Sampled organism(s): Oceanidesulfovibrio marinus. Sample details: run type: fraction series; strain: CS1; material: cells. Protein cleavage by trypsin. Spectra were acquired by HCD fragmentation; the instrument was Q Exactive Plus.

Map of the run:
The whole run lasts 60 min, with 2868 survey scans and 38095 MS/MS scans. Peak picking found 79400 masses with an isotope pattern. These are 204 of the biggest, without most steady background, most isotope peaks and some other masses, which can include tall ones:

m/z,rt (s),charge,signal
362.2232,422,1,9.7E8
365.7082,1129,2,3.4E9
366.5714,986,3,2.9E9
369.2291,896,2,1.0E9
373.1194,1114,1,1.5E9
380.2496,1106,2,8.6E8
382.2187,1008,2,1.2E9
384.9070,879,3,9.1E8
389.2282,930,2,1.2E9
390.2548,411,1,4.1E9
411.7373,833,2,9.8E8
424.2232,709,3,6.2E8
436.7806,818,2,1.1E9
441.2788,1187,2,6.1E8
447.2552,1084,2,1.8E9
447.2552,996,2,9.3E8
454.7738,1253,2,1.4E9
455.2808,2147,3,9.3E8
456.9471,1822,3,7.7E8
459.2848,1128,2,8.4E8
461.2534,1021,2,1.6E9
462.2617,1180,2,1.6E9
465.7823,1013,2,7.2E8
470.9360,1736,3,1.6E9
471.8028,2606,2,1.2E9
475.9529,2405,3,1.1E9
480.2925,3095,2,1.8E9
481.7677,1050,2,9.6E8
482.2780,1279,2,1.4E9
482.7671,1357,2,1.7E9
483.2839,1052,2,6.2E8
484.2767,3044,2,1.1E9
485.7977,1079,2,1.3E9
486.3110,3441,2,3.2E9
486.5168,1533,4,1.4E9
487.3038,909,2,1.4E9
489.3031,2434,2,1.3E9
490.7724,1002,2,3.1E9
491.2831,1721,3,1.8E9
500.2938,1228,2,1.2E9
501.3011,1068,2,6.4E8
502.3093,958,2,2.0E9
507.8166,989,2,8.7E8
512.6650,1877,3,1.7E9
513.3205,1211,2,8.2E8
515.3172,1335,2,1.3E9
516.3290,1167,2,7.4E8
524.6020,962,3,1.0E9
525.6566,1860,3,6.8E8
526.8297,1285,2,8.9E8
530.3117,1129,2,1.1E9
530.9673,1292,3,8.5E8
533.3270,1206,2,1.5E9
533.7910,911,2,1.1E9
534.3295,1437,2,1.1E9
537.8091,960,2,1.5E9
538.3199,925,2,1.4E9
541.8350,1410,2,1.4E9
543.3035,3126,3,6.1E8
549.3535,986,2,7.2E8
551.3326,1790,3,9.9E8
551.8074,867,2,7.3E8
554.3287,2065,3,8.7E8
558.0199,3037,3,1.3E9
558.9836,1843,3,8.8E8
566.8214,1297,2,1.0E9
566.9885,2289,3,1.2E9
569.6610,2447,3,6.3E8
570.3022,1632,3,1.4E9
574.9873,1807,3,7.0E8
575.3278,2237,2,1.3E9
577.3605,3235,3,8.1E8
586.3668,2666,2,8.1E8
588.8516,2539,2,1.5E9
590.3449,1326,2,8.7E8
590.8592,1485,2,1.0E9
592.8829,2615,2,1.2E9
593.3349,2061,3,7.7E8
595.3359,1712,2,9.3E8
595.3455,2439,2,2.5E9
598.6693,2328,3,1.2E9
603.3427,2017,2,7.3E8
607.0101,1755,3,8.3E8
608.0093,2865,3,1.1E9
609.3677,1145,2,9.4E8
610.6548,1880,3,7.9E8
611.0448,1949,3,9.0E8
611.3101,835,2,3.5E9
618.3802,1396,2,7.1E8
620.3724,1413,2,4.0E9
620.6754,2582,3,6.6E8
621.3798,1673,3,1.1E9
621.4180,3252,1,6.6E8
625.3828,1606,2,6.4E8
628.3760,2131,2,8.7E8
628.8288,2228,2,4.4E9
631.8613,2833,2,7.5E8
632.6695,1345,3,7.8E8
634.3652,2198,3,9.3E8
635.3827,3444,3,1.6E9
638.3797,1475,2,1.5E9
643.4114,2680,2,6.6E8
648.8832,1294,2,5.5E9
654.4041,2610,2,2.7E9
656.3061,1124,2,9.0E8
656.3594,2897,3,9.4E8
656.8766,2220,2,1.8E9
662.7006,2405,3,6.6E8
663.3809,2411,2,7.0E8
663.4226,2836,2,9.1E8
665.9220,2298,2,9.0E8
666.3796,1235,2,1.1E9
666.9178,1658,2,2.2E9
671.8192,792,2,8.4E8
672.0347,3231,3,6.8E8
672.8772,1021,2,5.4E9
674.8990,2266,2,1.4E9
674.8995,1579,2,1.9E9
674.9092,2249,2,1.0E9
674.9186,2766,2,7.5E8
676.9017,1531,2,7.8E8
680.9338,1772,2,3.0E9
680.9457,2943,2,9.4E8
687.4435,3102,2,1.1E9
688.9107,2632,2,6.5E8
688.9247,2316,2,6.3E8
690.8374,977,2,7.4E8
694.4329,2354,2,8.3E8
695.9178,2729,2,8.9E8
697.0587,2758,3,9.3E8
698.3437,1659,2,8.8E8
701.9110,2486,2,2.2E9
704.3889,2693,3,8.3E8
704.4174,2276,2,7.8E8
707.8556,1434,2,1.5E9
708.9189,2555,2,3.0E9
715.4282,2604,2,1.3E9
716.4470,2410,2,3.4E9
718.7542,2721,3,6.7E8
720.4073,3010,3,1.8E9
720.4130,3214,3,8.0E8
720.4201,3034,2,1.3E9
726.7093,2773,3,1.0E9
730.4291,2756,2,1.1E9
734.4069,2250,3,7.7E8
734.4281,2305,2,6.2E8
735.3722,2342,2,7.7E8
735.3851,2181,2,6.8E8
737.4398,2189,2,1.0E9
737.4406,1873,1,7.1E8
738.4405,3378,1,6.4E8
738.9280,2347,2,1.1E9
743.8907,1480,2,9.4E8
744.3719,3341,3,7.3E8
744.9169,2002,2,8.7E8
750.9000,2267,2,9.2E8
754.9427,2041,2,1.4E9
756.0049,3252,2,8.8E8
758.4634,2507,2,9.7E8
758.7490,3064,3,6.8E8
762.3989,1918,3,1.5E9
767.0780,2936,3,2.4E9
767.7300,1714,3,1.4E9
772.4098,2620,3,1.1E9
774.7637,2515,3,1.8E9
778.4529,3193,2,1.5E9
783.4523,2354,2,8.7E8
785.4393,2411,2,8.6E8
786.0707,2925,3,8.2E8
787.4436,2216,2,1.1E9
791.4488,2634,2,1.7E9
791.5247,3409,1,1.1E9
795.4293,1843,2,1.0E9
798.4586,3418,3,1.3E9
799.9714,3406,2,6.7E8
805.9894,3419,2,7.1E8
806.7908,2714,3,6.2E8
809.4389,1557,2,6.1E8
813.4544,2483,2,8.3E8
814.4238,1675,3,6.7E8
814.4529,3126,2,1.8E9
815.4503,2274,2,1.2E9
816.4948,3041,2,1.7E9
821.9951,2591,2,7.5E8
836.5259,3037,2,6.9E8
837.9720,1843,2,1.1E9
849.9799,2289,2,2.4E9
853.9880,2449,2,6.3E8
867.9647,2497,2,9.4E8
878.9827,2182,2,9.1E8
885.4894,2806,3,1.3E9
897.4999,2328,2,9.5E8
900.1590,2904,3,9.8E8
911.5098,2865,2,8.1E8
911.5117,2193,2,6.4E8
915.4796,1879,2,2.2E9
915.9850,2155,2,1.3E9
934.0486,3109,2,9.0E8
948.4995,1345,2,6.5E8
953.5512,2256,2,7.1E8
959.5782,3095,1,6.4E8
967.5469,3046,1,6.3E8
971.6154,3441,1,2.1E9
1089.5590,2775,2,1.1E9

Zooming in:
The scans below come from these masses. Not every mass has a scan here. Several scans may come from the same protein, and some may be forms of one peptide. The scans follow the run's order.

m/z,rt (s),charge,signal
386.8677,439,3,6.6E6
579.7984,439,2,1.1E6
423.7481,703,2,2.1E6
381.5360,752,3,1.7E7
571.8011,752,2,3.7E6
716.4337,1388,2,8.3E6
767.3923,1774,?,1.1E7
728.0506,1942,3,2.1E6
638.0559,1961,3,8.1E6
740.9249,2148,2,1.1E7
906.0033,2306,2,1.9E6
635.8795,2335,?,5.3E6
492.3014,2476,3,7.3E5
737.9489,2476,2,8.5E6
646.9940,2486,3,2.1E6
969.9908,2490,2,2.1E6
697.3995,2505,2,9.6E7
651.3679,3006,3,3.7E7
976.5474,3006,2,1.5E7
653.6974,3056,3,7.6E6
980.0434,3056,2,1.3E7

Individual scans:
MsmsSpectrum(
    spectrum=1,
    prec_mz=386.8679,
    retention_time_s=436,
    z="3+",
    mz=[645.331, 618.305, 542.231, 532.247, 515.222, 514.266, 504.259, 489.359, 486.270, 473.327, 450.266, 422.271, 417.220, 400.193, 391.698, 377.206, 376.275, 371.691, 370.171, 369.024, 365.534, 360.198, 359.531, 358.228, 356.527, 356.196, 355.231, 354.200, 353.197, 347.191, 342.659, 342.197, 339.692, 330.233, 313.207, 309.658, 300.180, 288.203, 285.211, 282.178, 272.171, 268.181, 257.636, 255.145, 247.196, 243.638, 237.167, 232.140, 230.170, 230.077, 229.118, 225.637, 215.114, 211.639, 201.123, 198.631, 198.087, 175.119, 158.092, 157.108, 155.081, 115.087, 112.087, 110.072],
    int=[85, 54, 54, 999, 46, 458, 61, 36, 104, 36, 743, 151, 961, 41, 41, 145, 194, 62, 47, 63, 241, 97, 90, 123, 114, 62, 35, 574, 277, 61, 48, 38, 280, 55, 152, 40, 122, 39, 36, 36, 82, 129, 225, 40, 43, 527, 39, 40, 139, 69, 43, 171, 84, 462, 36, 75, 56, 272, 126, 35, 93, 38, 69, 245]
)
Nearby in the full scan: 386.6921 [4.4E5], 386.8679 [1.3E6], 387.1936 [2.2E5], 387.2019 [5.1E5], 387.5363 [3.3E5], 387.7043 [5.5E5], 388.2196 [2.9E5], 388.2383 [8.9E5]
Peaks accounted for:
y1 +R 175.119
y2 +G 232.140
y4 +GA 360.198
y5 +G 417.220
y6 +D 532.247
y7 +I 645.331
y8++ +H 391.698
b1 +(tmt)-M(ox) 377.206
b2 +H 514.266
b2++ 257.636
b4++ +ID 371.691
y1-H2O 157.108
y1-NH3 158.092
y2-NH3 215.114
y5-NH3 400.193
y6-NH3 515.222
b2-CH4SO 450.266
a2 486.270
prec-CH4SO+++ 365.534
int ID-CO 201.123
int ID 229.118
int DGG 230.077
immonium H 110.072
immonium R-NH3 112.087
cleaved tag 230.170
Candidate: (tmt)-M(ox)HIDGGAGR
Probability: 0.99
Not ruled out: nothing close
Source protein: Dystroglycan-type cadherin-like domain-containing protein (E8L03_03300, A0ABX6NBN9)

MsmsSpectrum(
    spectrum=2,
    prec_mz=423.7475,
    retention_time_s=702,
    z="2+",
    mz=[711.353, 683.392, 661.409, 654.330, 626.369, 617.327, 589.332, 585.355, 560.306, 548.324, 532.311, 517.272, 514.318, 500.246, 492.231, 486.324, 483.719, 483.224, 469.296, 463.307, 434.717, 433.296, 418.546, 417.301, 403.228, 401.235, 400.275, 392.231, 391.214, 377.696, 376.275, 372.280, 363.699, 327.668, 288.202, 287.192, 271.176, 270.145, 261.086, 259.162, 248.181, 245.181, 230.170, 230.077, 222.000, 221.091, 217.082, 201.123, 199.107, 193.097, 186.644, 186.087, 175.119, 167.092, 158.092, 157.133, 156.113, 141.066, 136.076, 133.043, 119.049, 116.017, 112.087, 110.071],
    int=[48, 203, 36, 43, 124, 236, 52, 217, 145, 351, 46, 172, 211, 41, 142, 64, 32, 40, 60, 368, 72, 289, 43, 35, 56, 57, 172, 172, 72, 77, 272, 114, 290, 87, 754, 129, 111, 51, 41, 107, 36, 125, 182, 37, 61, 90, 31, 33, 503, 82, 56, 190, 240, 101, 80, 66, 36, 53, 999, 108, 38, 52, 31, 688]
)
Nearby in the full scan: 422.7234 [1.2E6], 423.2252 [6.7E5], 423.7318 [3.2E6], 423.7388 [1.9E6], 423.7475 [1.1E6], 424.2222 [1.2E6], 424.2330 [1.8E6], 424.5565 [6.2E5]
Peaks accounted for:
y1 +K(tmt) 376.275
y2 +G 433.296
y3 +D 548.324
y4 +L 661.409
b3 +GGA 186.087
a3 158.092
cleaved tag 230.170
Candidate: GGALDGK(tmt)
Probability: 0.65
Not ruled out: none of these, probability 0.35
Source protein: Carboxymuconolactone decarboxylase family protein (E8L03_10590, A0ABX6NFF6), if the peptide is right

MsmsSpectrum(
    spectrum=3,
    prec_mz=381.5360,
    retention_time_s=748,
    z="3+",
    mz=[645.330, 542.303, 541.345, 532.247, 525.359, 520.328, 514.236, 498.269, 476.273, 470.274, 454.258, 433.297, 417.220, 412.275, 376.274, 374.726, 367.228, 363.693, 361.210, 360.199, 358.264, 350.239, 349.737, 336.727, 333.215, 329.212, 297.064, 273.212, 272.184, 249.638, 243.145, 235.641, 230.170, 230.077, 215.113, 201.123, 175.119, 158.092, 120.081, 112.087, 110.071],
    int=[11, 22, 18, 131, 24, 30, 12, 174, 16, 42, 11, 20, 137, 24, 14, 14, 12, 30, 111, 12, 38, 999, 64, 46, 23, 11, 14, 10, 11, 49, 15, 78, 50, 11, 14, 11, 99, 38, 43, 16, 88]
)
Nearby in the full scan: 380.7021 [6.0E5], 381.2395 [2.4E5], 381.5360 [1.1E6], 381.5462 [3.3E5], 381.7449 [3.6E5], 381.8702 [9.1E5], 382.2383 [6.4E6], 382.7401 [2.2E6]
Relative to scan 1, this peptide measures about 16.00 Da lighter. The peaks in common include scan 1's y1, y4, y5, y6 and y7. Shifted by that mass, divided by the ion's charge: that scan's b1 to 361.210, b2 to 498.269, b2++ to 249.638, b4++ to 363.693.
Peaks accounted for:
y1 +R 175.119
y4 +GAG 360.199
y5 +G 417.220
y6 +D 532.247
y7 +I 645.330
b1 +(tmt)-M 361.210
b2 +H 498.269
b2++ 249.638
b4++ +ID 363.693
y1-NH3 158.092
y2-NH3 215.113
y6-H2O 514.236
a1 333.215
a2 470.274
int DGG 230.077
immonium H 110.071
immonium R-NH3 112.087
cleaved tag 230.170
Candidate: (tmt)-MHIDGGAGR
Probability: 0.99
Not ruled out: nothing close
Source protein: Dystroglycan-type cadherin-like domain-containing protein (E8L03_03300, A0ABX6NBN9)

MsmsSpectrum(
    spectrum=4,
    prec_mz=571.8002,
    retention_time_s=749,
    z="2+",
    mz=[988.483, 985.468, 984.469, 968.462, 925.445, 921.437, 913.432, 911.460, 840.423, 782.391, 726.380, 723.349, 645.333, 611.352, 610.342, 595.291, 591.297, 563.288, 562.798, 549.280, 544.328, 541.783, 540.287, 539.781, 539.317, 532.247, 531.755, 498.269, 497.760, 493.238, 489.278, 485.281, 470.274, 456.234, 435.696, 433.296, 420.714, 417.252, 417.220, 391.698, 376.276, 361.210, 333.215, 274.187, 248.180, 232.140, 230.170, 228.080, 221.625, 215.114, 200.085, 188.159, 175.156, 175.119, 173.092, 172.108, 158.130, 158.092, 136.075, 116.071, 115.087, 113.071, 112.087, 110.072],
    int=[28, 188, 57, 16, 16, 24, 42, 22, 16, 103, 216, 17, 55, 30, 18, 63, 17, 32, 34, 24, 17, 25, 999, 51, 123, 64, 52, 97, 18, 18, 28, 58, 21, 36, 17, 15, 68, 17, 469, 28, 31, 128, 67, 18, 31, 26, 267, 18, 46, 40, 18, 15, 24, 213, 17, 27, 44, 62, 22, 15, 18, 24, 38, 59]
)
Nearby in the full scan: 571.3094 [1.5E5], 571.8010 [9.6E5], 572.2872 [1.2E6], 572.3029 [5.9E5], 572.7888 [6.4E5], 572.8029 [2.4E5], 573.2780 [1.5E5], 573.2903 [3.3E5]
The same neutral mass as scan 3, in a different charge state and at about the same time. The peaks in common include scan 3's b1, b2, y1, y5, y6 and y7.
Peaks accounted for:
y1 +R 175.119
y2 +G 232.140
y5 +GGA 417.220
y6 +D 532.247
y7 +I 645.333
y8 +H 782.391
y8++ 391.698
b1 +(tmt)-M 361.210
b2 +H 498.269
b3 +I 611.352
b4 +D 726.380
b6 +GG 840.423
b6++ 420.714
b7 +A 911.460
b7++ 456.234
y1-NH3 158.092
y2-NH3 215.114
a1 333.215
a2 470.274
prec-H2O++ 562.798
prec-NH3++ 563.288
immonium H 110.072
immonium R-NH3 112.087
cleaved tag 230.170
Candidate: (tmt)-MHIDGGAGR
Probability: 0.99
Not ruled out: nothing close
Source protein: Dystroglycan-type cadherin-like domain-containing protein (E8L03_03300, A0ABX6NBN9)

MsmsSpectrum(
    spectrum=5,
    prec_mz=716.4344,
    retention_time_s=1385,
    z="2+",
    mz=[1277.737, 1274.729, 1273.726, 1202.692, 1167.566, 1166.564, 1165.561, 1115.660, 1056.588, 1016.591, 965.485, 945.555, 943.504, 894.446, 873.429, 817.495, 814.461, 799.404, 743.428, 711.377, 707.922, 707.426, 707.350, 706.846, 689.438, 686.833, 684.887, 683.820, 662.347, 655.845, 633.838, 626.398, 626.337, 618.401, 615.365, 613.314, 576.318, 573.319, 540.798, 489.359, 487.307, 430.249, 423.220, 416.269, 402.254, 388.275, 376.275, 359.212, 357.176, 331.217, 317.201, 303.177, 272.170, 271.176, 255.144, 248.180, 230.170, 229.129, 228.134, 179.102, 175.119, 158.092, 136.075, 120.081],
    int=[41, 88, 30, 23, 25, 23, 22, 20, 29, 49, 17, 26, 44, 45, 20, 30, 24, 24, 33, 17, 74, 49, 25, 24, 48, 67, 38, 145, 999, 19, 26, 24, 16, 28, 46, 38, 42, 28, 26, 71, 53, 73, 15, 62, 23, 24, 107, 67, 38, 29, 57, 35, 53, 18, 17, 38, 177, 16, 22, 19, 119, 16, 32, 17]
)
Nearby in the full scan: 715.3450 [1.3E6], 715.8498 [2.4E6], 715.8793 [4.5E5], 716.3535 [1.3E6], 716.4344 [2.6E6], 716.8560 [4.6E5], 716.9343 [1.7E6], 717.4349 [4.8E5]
Peaks accounted for:
y1 +K(tmt) 376.275
y2 +L 489.359
y3 +E 618.401
y4 +A 689.438
y5 +Q 817.495
y6 +Q 945.555
y7 +A 1016.591
y8 +V 1115.660
b1 +(tmt)-S 317.201
b2 +V 416.269
b3 +A 487.307
b4 +Q 615.365
b5 +Q 743.428
b6 +A 814.461
b7 +E 943.504
b8 +L 1056.588
a2 388.275
prec-H2O++ 707.426
prec-NH3++ 707.922
cleaved tag 230.170
Candidate: (tmt)-SVAQQAELK(tmt)
Probability: 0.99
Not ruled out: nothing close
Source protein: DUF1318 domain-containing protein (DQK91_18430, A0A6P1ZCP3)

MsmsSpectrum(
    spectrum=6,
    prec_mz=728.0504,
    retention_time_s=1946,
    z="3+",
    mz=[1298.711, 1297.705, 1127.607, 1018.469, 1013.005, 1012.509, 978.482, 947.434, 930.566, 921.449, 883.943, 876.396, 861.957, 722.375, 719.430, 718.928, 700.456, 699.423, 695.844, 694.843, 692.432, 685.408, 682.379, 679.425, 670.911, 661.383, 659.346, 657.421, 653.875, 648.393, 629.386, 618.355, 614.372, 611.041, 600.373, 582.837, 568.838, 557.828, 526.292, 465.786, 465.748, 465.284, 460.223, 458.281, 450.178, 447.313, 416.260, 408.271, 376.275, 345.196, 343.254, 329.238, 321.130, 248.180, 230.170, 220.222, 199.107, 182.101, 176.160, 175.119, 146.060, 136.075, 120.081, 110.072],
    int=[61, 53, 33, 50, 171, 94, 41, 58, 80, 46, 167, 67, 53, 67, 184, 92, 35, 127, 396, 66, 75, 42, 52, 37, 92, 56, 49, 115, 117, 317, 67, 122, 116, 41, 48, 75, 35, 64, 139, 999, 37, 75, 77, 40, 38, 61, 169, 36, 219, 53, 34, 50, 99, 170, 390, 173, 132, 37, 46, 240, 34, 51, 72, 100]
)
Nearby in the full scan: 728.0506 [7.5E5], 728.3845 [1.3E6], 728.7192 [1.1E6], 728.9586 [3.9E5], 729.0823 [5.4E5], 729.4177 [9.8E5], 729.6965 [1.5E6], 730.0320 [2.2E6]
Peaks accounted for:
y1 +R 175.119
y3 +LQ 416.260
y6 +GAD 659.346
y8 +GC(cam) 876.396
y9 +A 947.434
y10 +A 1018.469
y14++ 861.957
b1 +(tmt)-D 345.196
b2 +D 460.223
b5++ +K(tmt)FS 526.292
b6++ +L 582.837
b7++ +A 618.355
b8++ +A 653.875
b9++ +G 682.379
b13++ 883.943
prec-NH3+++ 722.375
immonium F 120.081
cleaved tag 230.170
Candidate: (tmt)-DDK(tmt)FSLAAGC(cam)GADLQR
Probability: 0.99
Not ruled out: nothing close
Source protein: Dystroglycan-type cadherin-like domain-containing protein (E8L03_03300, A0ABX6NBN9)

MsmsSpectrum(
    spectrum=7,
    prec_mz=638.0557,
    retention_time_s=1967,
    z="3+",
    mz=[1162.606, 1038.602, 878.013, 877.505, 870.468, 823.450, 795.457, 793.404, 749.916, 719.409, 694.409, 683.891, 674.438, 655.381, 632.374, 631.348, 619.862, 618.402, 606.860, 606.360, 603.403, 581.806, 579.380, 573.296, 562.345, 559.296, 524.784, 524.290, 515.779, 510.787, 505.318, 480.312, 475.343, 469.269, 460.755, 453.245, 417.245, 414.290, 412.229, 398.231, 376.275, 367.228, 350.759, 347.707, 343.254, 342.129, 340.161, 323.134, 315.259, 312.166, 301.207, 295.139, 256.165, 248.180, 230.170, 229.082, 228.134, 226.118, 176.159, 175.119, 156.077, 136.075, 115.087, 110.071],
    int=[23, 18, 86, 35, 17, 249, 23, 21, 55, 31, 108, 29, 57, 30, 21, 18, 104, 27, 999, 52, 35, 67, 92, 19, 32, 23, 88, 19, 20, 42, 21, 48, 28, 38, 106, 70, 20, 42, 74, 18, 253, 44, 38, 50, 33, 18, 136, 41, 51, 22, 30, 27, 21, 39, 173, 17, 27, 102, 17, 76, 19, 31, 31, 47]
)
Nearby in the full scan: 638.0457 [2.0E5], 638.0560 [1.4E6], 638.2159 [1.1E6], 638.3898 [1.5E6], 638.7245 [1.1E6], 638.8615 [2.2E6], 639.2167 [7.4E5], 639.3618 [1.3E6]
Peaks accounted for:
y1 +K(tmt) 376.275
y2 +V 475.343
y4 +GA 603.403
y5 +A 674.438
b1 +(tmt)-L 343.254
b2++ +K(tmt) 350.759
b5++ +PYY 562.345
b6++ +D 619.862
b7++ +A 655.381
b8++ +G 683.891
b9++ +A 719.409
a1 315.259
prec-NH3+++ 632.374
immonium Y 136.075
cleaved tag 230.170
Candidate: (tmt)-LK(tmt)PYYDAGAVK(tmt)
Probability: 0.99
Not ruled out: nothing close
Source protein: DUF1318 domain-containing protein (DQK91_18430, A0A6P1ZCP3)

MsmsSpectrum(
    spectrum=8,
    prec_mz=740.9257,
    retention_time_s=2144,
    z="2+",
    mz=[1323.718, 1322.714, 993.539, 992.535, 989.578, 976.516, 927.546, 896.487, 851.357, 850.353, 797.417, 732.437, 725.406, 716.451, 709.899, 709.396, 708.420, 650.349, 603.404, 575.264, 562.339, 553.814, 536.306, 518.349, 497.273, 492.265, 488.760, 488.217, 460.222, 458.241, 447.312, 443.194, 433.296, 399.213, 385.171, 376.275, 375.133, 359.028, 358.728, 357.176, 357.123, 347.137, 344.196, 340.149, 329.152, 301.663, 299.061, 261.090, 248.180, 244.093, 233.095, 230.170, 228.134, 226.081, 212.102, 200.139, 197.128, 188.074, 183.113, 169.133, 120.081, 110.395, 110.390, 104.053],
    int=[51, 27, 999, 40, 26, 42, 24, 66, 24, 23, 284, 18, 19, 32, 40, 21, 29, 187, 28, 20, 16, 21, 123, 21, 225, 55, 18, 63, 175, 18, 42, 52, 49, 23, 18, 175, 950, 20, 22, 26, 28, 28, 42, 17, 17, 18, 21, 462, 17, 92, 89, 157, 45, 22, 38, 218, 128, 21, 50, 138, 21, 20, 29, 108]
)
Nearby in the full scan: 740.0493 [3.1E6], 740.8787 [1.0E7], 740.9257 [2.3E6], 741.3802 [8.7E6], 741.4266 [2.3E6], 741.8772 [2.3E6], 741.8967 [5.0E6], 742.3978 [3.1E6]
Peaks accounted for:
y1 +K(tmt) 376.275
y2 +A 447.312
y4 +GV 603.404
y5 +E 732.437
y8 +GLS 989.578
b2 +(tmt)-FN(deam) 492.265
immonium F 120.081
cleaved tag 230.170
Candidate: (tmt)-FN(deam)GLSEGVAK(tmt)
Probability: 0.60
Not ruled out: none of these, probability 0.40
Source protein: Dystroglycan-type cadherin-like domain-containing protein (E8L03_03300, A0ABX6NBN9), if the peptide is right

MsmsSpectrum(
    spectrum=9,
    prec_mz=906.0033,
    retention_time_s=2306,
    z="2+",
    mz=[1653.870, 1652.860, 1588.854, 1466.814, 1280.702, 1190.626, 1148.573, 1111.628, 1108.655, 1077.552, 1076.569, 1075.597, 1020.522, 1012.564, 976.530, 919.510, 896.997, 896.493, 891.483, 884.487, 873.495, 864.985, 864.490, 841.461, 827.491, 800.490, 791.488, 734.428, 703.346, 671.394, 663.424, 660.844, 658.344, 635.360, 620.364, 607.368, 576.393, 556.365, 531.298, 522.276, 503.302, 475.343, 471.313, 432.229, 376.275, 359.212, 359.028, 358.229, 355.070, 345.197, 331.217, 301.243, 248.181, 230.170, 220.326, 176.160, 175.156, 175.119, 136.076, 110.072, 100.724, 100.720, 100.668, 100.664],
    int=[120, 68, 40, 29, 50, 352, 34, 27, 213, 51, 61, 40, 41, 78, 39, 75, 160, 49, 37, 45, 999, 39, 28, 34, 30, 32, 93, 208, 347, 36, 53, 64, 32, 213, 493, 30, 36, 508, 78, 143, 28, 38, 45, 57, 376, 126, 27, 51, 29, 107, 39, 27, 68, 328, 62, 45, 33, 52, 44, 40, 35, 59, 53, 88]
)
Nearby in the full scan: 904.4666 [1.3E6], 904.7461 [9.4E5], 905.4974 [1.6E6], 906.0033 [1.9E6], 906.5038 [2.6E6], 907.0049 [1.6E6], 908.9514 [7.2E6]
Peaks accounted for:
y1 +K(tmt) 376.275
y2 +V 475.343
y3 +T 576.393
y4 +S 663.424
y6 +GA 791.488
y9 +GFL 1108.655
y11 +GN(deam) 1280.702
y13 +SV 1466.814
b1 +(tmt)-D 345.197
b2 +S 432.229
b3 +V 531.298
b5 +GN(deam) 703.346
b8 +GFL 1020.522
b9 +G 1077.552
b10 +A 1148.573
a3 503.302
prec-H2O++ 896.997
cleaved tag 230.170
Candidate: (tmt)-DSVGN(deam)GFLGASTVK(tmt)
Probability: 0.98
Not ruled out: nothing close
Source protein: Dystroglycan-type cadherin-like domain-containing protein (E8L03_03300, A0ABX6NBN9)

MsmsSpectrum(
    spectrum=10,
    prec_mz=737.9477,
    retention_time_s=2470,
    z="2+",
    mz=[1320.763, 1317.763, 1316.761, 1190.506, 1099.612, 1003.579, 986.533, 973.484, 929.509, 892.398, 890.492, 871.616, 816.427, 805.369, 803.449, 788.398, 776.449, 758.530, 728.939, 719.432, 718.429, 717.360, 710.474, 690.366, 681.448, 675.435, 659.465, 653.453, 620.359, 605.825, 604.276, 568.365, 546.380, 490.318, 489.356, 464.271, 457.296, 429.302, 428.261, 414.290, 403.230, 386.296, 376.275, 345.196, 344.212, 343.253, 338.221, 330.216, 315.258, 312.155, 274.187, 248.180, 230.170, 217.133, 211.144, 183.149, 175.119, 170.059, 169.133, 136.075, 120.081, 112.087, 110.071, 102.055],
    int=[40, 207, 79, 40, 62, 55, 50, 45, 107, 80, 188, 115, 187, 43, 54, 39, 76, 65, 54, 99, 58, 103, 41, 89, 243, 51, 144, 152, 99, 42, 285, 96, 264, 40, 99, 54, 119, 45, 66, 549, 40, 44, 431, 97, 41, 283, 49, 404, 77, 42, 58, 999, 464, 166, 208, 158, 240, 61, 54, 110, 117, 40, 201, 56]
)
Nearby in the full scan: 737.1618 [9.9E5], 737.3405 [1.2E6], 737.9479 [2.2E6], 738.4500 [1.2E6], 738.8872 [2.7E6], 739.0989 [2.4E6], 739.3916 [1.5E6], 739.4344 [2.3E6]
Peaks accounted for:
y1 +K(tmt) 376.275
y2 +I 489.356
y3 +G 546.380
y4 +I 659.465
y5 +V 758.530
y6 +L 871.616
b1 +(tmt)-D 345.196
b4 +GSD 604.276
b5 +L 717.360
b6 +V 816.427
b7 +I 929.509
b8 +G 986.533
b9 +I 1099.612
prec-H2O++ 728.939
cleaved tag 230.170
Candidate: (tmt)-DGSDLVIGIK(tmt)
Probability: 0.99
Not ruled out: nothing close
Source protein: Dystroglycan-type cadherin-like domain-containing protein (E8L03_03300, A0ABX6NBN9)

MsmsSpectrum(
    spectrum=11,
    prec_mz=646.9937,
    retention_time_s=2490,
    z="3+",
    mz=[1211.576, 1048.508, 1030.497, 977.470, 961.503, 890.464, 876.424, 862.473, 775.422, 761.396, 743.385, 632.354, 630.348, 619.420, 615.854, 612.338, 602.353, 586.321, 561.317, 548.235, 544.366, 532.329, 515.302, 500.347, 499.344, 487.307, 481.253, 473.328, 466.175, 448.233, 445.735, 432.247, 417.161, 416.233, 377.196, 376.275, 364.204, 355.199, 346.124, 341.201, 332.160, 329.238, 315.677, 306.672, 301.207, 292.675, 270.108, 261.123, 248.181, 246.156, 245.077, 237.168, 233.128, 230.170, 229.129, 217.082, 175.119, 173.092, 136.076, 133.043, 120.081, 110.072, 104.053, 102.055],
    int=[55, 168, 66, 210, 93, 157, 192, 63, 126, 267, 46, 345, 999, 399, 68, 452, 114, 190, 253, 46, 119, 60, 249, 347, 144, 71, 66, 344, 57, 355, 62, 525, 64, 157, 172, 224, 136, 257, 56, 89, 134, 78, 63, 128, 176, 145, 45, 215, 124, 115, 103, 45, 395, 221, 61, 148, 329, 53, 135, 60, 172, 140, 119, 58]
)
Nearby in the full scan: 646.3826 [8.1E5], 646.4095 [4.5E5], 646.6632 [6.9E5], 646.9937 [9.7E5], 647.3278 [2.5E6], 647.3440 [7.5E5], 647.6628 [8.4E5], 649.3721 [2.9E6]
Peaks accounted for:
y1 +R 175.119
y2 +A 246.156
y3 +M 377.196
y4 +A 448.233
y5 +L 561.317
y6 +A 632.354
y7 +E 761.396
y8 +D 876.424
y9 +T 977.470
y10 +A 1048.508
y11 +Y 1211.576
b1 +(tmt)-A 301.207
b2 +M 432.247
b4 +PT 630.348
b6 +PY 890.464
b7 +A 961.503
y2-NH3 229.129
y7-H2O 743.385
y10-H2O 1030.497
b4-H2O 612.338
a4 602.353
a6 862.473
int AT 173.092
int TD 217.082
int PY-CO 233.128
int DE 245.077
int PY 261.123
int PYA 332.160
int TDE 346.124
int ATDE 417.161
int PYATD 548.235
immonium E 102.055
immonium M 104.053
immonium Y 136.076
cleaved tag 230.170
Candidate: (tmt)-AMPTPYATDEALAMAR selected as M+1
Probability: 0.99
Not ruled out: nothing close
Source protein: PDZ domain-containing protein (DQK91_19630, A0A6P1ZAZ1)

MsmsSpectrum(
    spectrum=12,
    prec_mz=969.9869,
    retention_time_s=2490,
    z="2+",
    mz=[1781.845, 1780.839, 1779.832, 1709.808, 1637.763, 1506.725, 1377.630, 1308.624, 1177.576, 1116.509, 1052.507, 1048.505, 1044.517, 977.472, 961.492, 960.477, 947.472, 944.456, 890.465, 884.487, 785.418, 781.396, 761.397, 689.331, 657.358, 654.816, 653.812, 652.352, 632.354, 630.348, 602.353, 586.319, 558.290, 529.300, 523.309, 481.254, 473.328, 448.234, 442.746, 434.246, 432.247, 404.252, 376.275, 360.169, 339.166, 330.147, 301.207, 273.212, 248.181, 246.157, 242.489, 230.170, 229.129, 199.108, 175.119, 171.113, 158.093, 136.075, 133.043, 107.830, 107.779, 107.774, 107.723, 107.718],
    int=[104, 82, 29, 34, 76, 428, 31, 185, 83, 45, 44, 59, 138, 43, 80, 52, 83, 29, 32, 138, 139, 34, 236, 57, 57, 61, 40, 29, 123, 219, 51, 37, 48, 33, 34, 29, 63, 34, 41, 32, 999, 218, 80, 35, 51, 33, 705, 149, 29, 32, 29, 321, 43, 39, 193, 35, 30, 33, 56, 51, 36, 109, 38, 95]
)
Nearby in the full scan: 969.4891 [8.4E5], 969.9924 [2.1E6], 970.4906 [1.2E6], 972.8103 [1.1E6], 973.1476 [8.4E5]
Peaks accounted for:
y1 +R 175.119
y2 +A 246.157
y4 +AM 448.234
y6 +AL 632.354
y7 +E 761.397
y9 +TD 977.472
y10 +A 1048.505
y12 +PY 1308.624
y12++ 654.816
y14 +PT 1506.725
y15 +M 1637.763
b1 +(tmt)-A 301.207
b2 +M 432.247
b3 +P 529.300
b4 +T 630.348
b6 +PY 890.465
b7 +A 961.492
b9 +TD 1177.576
y1-NH3 158.093
y2-NH3 229.129
y3-NH3 360.169
a1 273.212
a2 404.252
a4 602.353
prec-H2O++ 960.477
int PT-CO 171.113
int PT 199.108
int MPT 330.147
immonium Y 136.075
cleaved tag 230.170
Candidate: (tmt)-AMPTPYATDEALAMAR selected as M+1
Probability: 0.99
Not ruled out: nothing close
Source protein: PDZ domain-containing protein (DQK91_19630, A0A6P1ZAZ1)

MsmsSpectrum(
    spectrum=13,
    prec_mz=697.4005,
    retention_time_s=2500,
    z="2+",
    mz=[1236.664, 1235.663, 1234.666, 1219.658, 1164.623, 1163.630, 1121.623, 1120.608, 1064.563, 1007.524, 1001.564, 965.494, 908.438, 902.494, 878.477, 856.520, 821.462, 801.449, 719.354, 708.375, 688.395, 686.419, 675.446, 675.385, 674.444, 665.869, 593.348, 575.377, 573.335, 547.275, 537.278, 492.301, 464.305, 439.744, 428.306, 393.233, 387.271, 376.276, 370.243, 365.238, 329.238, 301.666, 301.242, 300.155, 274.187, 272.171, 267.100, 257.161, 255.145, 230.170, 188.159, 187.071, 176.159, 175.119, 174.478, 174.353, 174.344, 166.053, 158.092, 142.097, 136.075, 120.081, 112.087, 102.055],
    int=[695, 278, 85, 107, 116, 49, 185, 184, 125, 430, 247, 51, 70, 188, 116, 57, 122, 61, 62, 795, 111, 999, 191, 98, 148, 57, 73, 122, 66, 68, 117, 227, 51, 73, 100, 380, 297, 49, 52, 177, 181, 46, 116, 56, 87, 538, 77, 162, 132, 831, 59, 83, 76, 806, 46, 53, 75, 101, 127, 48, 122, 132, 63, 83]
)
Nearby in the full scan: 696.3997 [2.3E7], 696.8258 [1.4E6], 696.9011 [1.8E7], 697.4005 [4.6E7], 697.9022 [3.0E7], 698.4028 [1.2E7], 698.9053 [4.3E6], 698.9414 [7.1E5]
Peaks accounted for:
y1 +R 175.119
y2 +V 274.187
y3 +I 387.271
y5 +GE 573.335
y6 +L 686.419
y7 +D 801.449
y8 +T 902.494
y9 +V 1001.564
b1 +(tmt)-Y 393.233
b2 +V 492.301
b3 +T 593.348
b4 +D 708.375
b5 +L 821.462
b6 +G 878.477
b7 +E 1007.524
b8 +I 1120.608
y1-NH3 158.092
y2-NH3 257.161
y3-NH3 370.243
a1 365.238
a2 464.305
prec-H2O++ 688.395
int GE 187.071
int LGE 300.155
immonium E 102.055
immonium R-NH3 112.087
immonium Y 136.075
cleaved tag 230.170
Candidate: (tmt)-YVTDLGEIVR
Probability: 0.99
Not ruled out: nothing close
Source protein: Dystroglycan-type cadherin-like domain-containing protein (E8L03_03300, A0ABX6NBN9)

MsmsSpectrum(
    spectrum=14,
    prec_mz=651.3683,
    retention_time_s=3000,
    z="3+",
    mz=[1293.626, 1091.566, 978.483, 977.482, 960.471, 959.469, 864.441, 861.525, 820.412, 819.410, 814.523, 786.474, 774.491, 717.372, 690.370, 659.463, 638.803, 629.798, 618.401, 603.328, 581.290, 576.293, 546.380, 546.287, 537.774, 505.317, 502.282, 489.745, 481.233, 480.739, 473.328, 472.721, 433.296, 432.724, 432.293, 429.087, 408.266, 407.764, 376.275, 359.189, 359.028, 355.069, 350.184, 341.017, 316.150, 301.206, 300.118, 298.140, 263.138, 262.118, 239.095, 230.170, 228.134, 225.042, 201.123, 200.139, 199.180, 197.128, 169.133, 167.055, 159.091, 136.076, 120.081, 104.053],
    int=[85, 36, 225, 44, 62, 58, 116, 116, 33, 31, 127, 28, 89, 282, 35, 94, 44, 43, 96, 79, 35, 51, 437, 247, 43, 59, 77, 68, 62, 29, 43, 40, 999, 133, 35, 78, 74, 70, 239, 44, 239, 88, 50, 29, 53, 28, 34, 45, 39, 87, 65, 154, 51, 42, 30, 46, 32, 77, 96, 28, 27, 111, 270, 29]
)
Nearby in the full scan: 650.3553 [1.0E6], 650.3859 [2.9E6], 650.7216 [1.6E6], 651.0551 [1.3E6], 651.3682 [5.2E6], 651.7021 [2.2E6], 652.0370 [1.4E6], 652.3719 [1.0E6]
Peaks accounted for:
y1 +K(tmt) 376.275
y2 +G 433.296
y3 +I 546.380
y4 +L 659.463
y5 +D 774.491
y6 +S 861.525
b1 +(tmt)-A 301.206
b3 +SN 502.282
b4 +T 603.328
b5 +N 717.372
b6 +F 864.441
b7 +N 978.483
b8 +L 1091.566
b10 +SD 1293.626
b7-H2O 960.471
int NL-CO 200.139
int LS 201.123
int NL 228.134
int NF 262.118
int LSD-H2O 298.140
int LSD 316.150
immonium F 120.081
cleaved tag 230.170
Candidate: (tmt)-ASNTNFNLSDLIGK(tmt)
Probability: 0.99
Not ruled out: nothing close
Source protein: Dystroglycan-type cadherin-like domain-containing protein (E8L03_03300, A0ABX6NBN9)

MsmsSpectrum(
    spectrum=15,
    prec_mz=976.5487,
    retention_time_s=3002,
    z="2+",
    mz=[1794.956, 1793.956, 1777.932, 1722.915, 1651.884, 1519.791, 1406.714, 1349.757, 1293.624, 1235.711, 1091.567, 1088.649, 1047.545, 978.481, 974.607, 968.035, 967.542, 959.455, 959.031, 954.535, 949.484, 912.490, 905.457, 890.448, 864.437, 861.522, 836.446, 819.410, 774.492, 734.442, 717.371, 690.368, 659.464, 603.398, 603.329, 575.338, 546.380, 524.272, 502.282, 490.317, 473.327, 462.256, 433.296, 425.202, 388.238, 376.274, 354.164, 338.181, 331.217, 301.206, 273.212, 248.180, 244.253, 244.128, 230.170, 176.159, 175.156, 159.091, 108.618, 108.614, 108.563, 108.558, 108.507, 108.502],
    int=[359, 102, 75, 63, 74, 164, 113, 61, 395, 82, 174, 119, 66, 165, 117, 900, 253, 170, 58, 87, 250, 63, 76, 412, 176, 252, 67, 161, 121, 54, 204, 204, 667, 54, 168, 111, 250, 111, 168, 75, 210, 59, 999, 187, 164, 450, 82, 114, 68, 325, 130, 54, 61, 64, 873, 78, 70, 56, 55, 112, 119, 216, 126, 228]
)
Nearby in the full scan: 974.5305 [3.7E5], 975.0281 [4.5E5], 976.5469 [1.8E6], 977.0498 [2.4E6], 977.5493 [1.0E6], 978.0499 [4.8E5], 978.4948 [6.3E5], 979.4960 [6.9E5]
Same neutral mass as scan 14, in a different charge state and at about the same time. Shared peaks include scan 14's b8, b10, y1, y2, y3, y4, y5 and y6.
Peaks accounted for:
y1 +K(tmt) 376.274
y2 +G 433.296
y3 +I 546.380
y4 +L 659.464
y5 +D 774.492
y6 +S 861.522
y7 +L 974.607
y8 +N 1088.649
y9 +F 1235.711
y10 +N 1349.757
y13 +SNT 1651.884
b1 +(tmt)-A 301.206
b2 +S 388.238
b3 +N 502.282
b4 +T 603.329
b5 +N 717.371
b6 +F 864.437
b7 +N 978.481
b8 +L 1091.567
b10 +SD 1293.624
b11 +L 1406.714
b12 +I 1519.791
a1 273.212
a4 575.338
a6 836.446
prec-H2O++ 967.542
prec-NH3++ 968.035
cleaved tag 230.170
Candidate: (tmt)-ASNTNFNLSDLIGK(tmt)
Probability: 0.99
Not ruled out: nothing close
Source protein: Dystroglycan-type cadherin-like domain-containing protein (E8L03_03300, A0ABX6NBN9)

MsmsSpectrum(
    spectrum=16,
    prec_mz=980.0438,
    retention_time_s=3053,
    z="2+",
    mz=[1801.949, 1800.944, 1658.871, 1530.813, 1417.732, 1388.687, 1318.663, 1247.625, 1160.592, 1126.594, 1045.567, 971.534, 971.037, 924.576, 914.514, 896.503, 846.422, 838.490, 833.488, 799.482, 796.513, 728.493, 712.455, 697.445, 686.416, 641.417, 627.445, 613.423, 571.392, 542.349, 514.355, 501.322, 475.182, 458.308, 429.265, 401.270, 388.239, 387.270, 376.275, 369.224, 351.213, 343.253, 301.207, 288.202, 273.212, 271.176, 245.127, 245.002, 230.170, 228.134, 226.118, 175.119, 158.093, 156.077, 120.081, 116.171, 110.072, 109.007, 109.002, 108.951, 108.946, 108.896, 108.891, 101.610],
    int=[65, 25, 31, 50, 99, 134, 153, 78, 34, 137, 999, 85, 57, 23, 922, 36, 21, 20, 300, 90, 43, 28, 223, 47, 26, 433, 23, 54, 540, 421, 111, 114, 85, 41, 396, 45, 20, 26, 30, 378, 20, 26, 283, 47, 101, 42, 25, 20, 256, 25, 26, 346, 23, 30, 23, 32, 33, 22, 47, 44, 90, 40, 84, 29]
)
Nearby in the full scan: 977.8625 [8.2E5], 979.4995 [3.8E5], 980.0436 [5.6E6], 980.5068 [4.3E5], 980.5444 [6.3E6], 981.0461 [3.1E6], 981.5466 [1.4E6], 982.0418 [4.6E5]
Peaks accounted for:
y1 +R 175.119
y2 +L 288.202
y3 +V 387.270
y4 +A 458.308
y5 +I 571.392
y6 +D 686.416
y7 +F 833.488
y9 +PD 1045.567
y10 +D 1160.592
y11 +S 1247.625
y12 +A 1318.663
y13 +V 1417.732
y14 +L 1530.813
y15 +Q 1658.871
b1 +(tmt)-A 301.207
b2 +Q 429.265
b3 +L 542.349
b4 +V 641.417
b5 +A 712.455
b6 +S 799.482
b7 +D 914.514
b9 +PD 1126.594
b11 +FD 1388.687
y1-NH3 158.093
y2-NH3 271.176
b7-H2O 896.503
a1 273.212
a2 401.270
a3 514.355
a4 613.423
prec-H2O++ 971.037
prec-NH3++ 971.534
int DPDF 475.182
immonium F 120.081
cleaved tag 230.170
Candidate: (tmt)-AQLVASDPDFDIAVLR
Probability: 0.99
Not ruled out: nothing close
Source protein: PDZ domain-containing protein (DQK91_19630, A0A6P1ZAZ1)

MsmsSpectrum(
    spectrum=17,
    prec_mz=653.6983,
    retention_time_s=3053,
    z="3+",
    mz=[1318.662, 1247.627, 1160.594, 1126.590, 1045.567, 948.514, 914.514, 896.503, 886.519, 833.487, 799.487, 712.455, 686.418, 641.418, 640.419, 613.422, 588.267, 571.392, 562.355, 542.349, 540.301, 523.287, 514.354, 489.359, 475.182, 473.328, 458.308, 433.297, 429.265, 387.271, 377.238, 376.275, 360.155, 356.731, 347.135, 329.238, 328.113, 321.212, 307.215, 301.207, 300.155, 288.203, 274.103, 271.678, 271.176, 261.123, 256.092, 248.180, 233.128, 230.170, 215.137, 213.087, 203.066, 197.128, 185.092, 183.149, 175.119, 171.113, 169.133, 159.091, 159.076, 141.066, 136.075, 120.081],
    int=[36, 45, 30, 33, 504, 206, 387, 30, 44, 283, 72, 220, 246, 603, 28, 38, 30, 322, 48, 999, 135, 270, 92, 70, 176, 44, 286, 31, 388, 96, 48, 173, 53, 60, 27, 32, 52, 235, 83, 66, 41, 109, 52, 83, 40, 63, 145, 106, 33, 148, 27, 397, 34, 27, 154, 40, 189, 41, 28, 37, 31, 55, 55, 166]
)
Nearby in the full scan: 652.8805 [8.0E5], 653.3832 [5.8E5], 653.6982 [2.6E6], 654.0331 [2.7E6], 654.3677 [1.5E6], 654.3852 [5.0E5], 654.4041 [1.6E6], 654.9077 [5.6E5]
The same neutral mass as scan 16, at another charge and at about the same time. The peaks in common include scan 16's y4, y5, y6, y7, y9, y10, y11 and y12.
Peaks accounted for:
y1 +R 175.119
y2 +L 288.203
y3 +V 387.271
y4 +A 458.308
y5 +I 571.392
y6 +D 686.418
y7 +F 833.487
y8 +D 948.514
y9 +P 1045.567
y9++ 523.287
y10 +D 1160.594
y11 +S 1247.627
y12 +A 1318.662
b1 +(tmt)-A 301.207
b2 +Q 429.265
b3 +L 542.349
b4 +V 641.418
b5 +A 712.455
b6 +S 799.487
b7 +D 914.514
b9 +PD 1126.590
y2-NH3 271.176
b7-H2O 896.503
a3 514.354
a4 613.422
a7 886.519
int AS-H2O 141.066
int AS 159.076
int VA 171.113
int DP-CO 185.092
int SD 203.066
int DP 213.087
int ASD-H2O 256.092
int ASD 274.103
int DIA 300.155
int DPD 328.113
int PDF 360.155
int DPDF 475.182
int PDFDI 588.267
immonium F 120.081
cleaved tag 230.170
Candidate: (tmt)-AQLVASDPDFDIAVLR
Probability: 0.99
Not ruled out: nothing close
Source protein: PDZ domain-containing protein (DQK91_19630, A0A6P1ZAZ1)

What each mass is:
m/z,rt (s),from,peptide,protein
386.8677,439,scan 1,(tmt)-M(ox)HIDGGAGR,Dystroglycan-type cadherin-like domain-containing protein (A0ABX6NBN9)
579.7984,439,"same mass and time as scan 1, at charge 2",(tmt)-M(ox)HIDGGAGR,Dystroglycan-type cadherin-like domain-containing protein (A0ABX6NBN9)
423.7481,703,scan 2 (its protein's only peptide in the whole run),GGALDGK(tmt) (uncertain),"Carboxymuconolactone decarboxylase family protein (A0ABX6NFF6), if the peptide is right (rests on one peptide)"
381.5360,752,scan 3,(tmt)-MHIDGGAGR,Dystroglycan-type cadherin-like domain-containing protein (A0ABX6NBN9)
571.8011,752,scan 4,(tmt)-MHIDGGAGR,Dystroglycan-type cadherin-like domain-containing protein (A0ABX6NBN9)
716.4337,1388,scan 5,(tmt)-SVAQQAELK(tmt),DUF1318 domain-containing protein (A0A6P1ZCP3)
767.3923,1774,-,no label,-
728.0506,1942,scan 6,(tmt)-DDK(tmt)FSLAAGC(cam)GADLQR,Dystroglycan-type cadherin-like domain-containing protein (A0ABX6NBN9)
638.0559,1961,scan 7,(tmt)-LK(tmt)PYYDAGAVK(tmt),DUF1318 domain-containing protein (A0A6P1ZCP3)
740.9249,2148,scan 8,(tmt)-FN(deam)GLSEGVAK(tmt) (uncertain),"Dystroglycan-type cadherin-like domain-containing protein (A0ABX6NBN9), if the peptide is right"
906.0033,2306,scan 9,(tmt)-DSVGN(deam)GFLGASTVK(tmt),Dystroglycan-type cadherin-like domain-containing protein (A0ABX6NBN9)
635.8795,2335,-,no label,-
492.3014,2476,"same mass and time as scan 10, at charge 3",(tmt)-DGSDLVIGIK(tmt),Dystroglycan-type cadherin-like domain-containing protein (A0ABX6NBN9)
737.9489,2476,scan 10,(tmt)-DGSDLVIGIK(tmt),Dystroglycan-type cadherin-like domain-containing protein (A0ABX6NBN9)
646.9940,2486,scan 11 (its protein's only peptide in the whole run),(tmt)-AMPTPYATDEALAMAR selected as M+1,PDZ domain-containing protein (A0A6P1ZAZ1) (rests on one peptide)
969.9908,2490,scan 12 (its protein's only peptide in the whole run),(tmt)-AMPTPYATDEALAMAR selected as M+1,PDZ domain-containing protein (A0A6P1ZAZ1) (rests on one peptide)
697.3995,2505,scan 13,(tmt)-YVTDLGEIVR,Dystroglycan-type cadherin-like domain-containing protein (A0ABX6NBN9)
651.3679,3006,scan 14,(tmt)-ASNTNFNLSDLIGK(tmt),Dystroglycan-type cadherin-like domain-containing protein (A0ABX6NBN9)
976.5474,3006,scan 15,(tmt)-ASNTNFNLSDLIGK(tmt),Dystroglycan-type cadherin-like domain-containing protein (A0ABX6NBN9)
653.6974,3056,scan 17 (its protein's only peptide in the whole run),(tmt)-AQLVASDPDFDIAVLR,PDZ domain-containing protein (A0A6P1ZAZ1) (rests on one peptide)
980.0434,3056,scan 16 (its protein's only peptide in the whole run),(tmt)-AQLVASDPDFDIAVLR,PDZ domain-containing protein (A0A6P1ZAZ1) (rests on one peptide)

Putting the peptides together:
- Scans 1, 3, 4, 6, 9, 10, 13, 14 and 15: 6 peptides of Dystroglycan-type cadherin-like domain-containing protein (E8L03_03300, A0ABX6NBN9). These scans cover residues 76-89, 132-145, 281-290, 640-648, 1935-1944 and 2610-2625 of its 2637 residues. Scan 8 may belong here too.
- Scans 5 and 7: 2 peptides of DUF1318 domain-containing protein (DQK91_18430, A0A6P1ZCP3). These scans cover residues 105-115 and 131-139 of its 188 residues.
- Scans 11, 12, 16 and 17: 2 peptides of PDZ domain-containing protein (DQK91_19630, A0A6P1ZAZ1). These scans cover residues 138-153 and 363-378 of its 459 residues.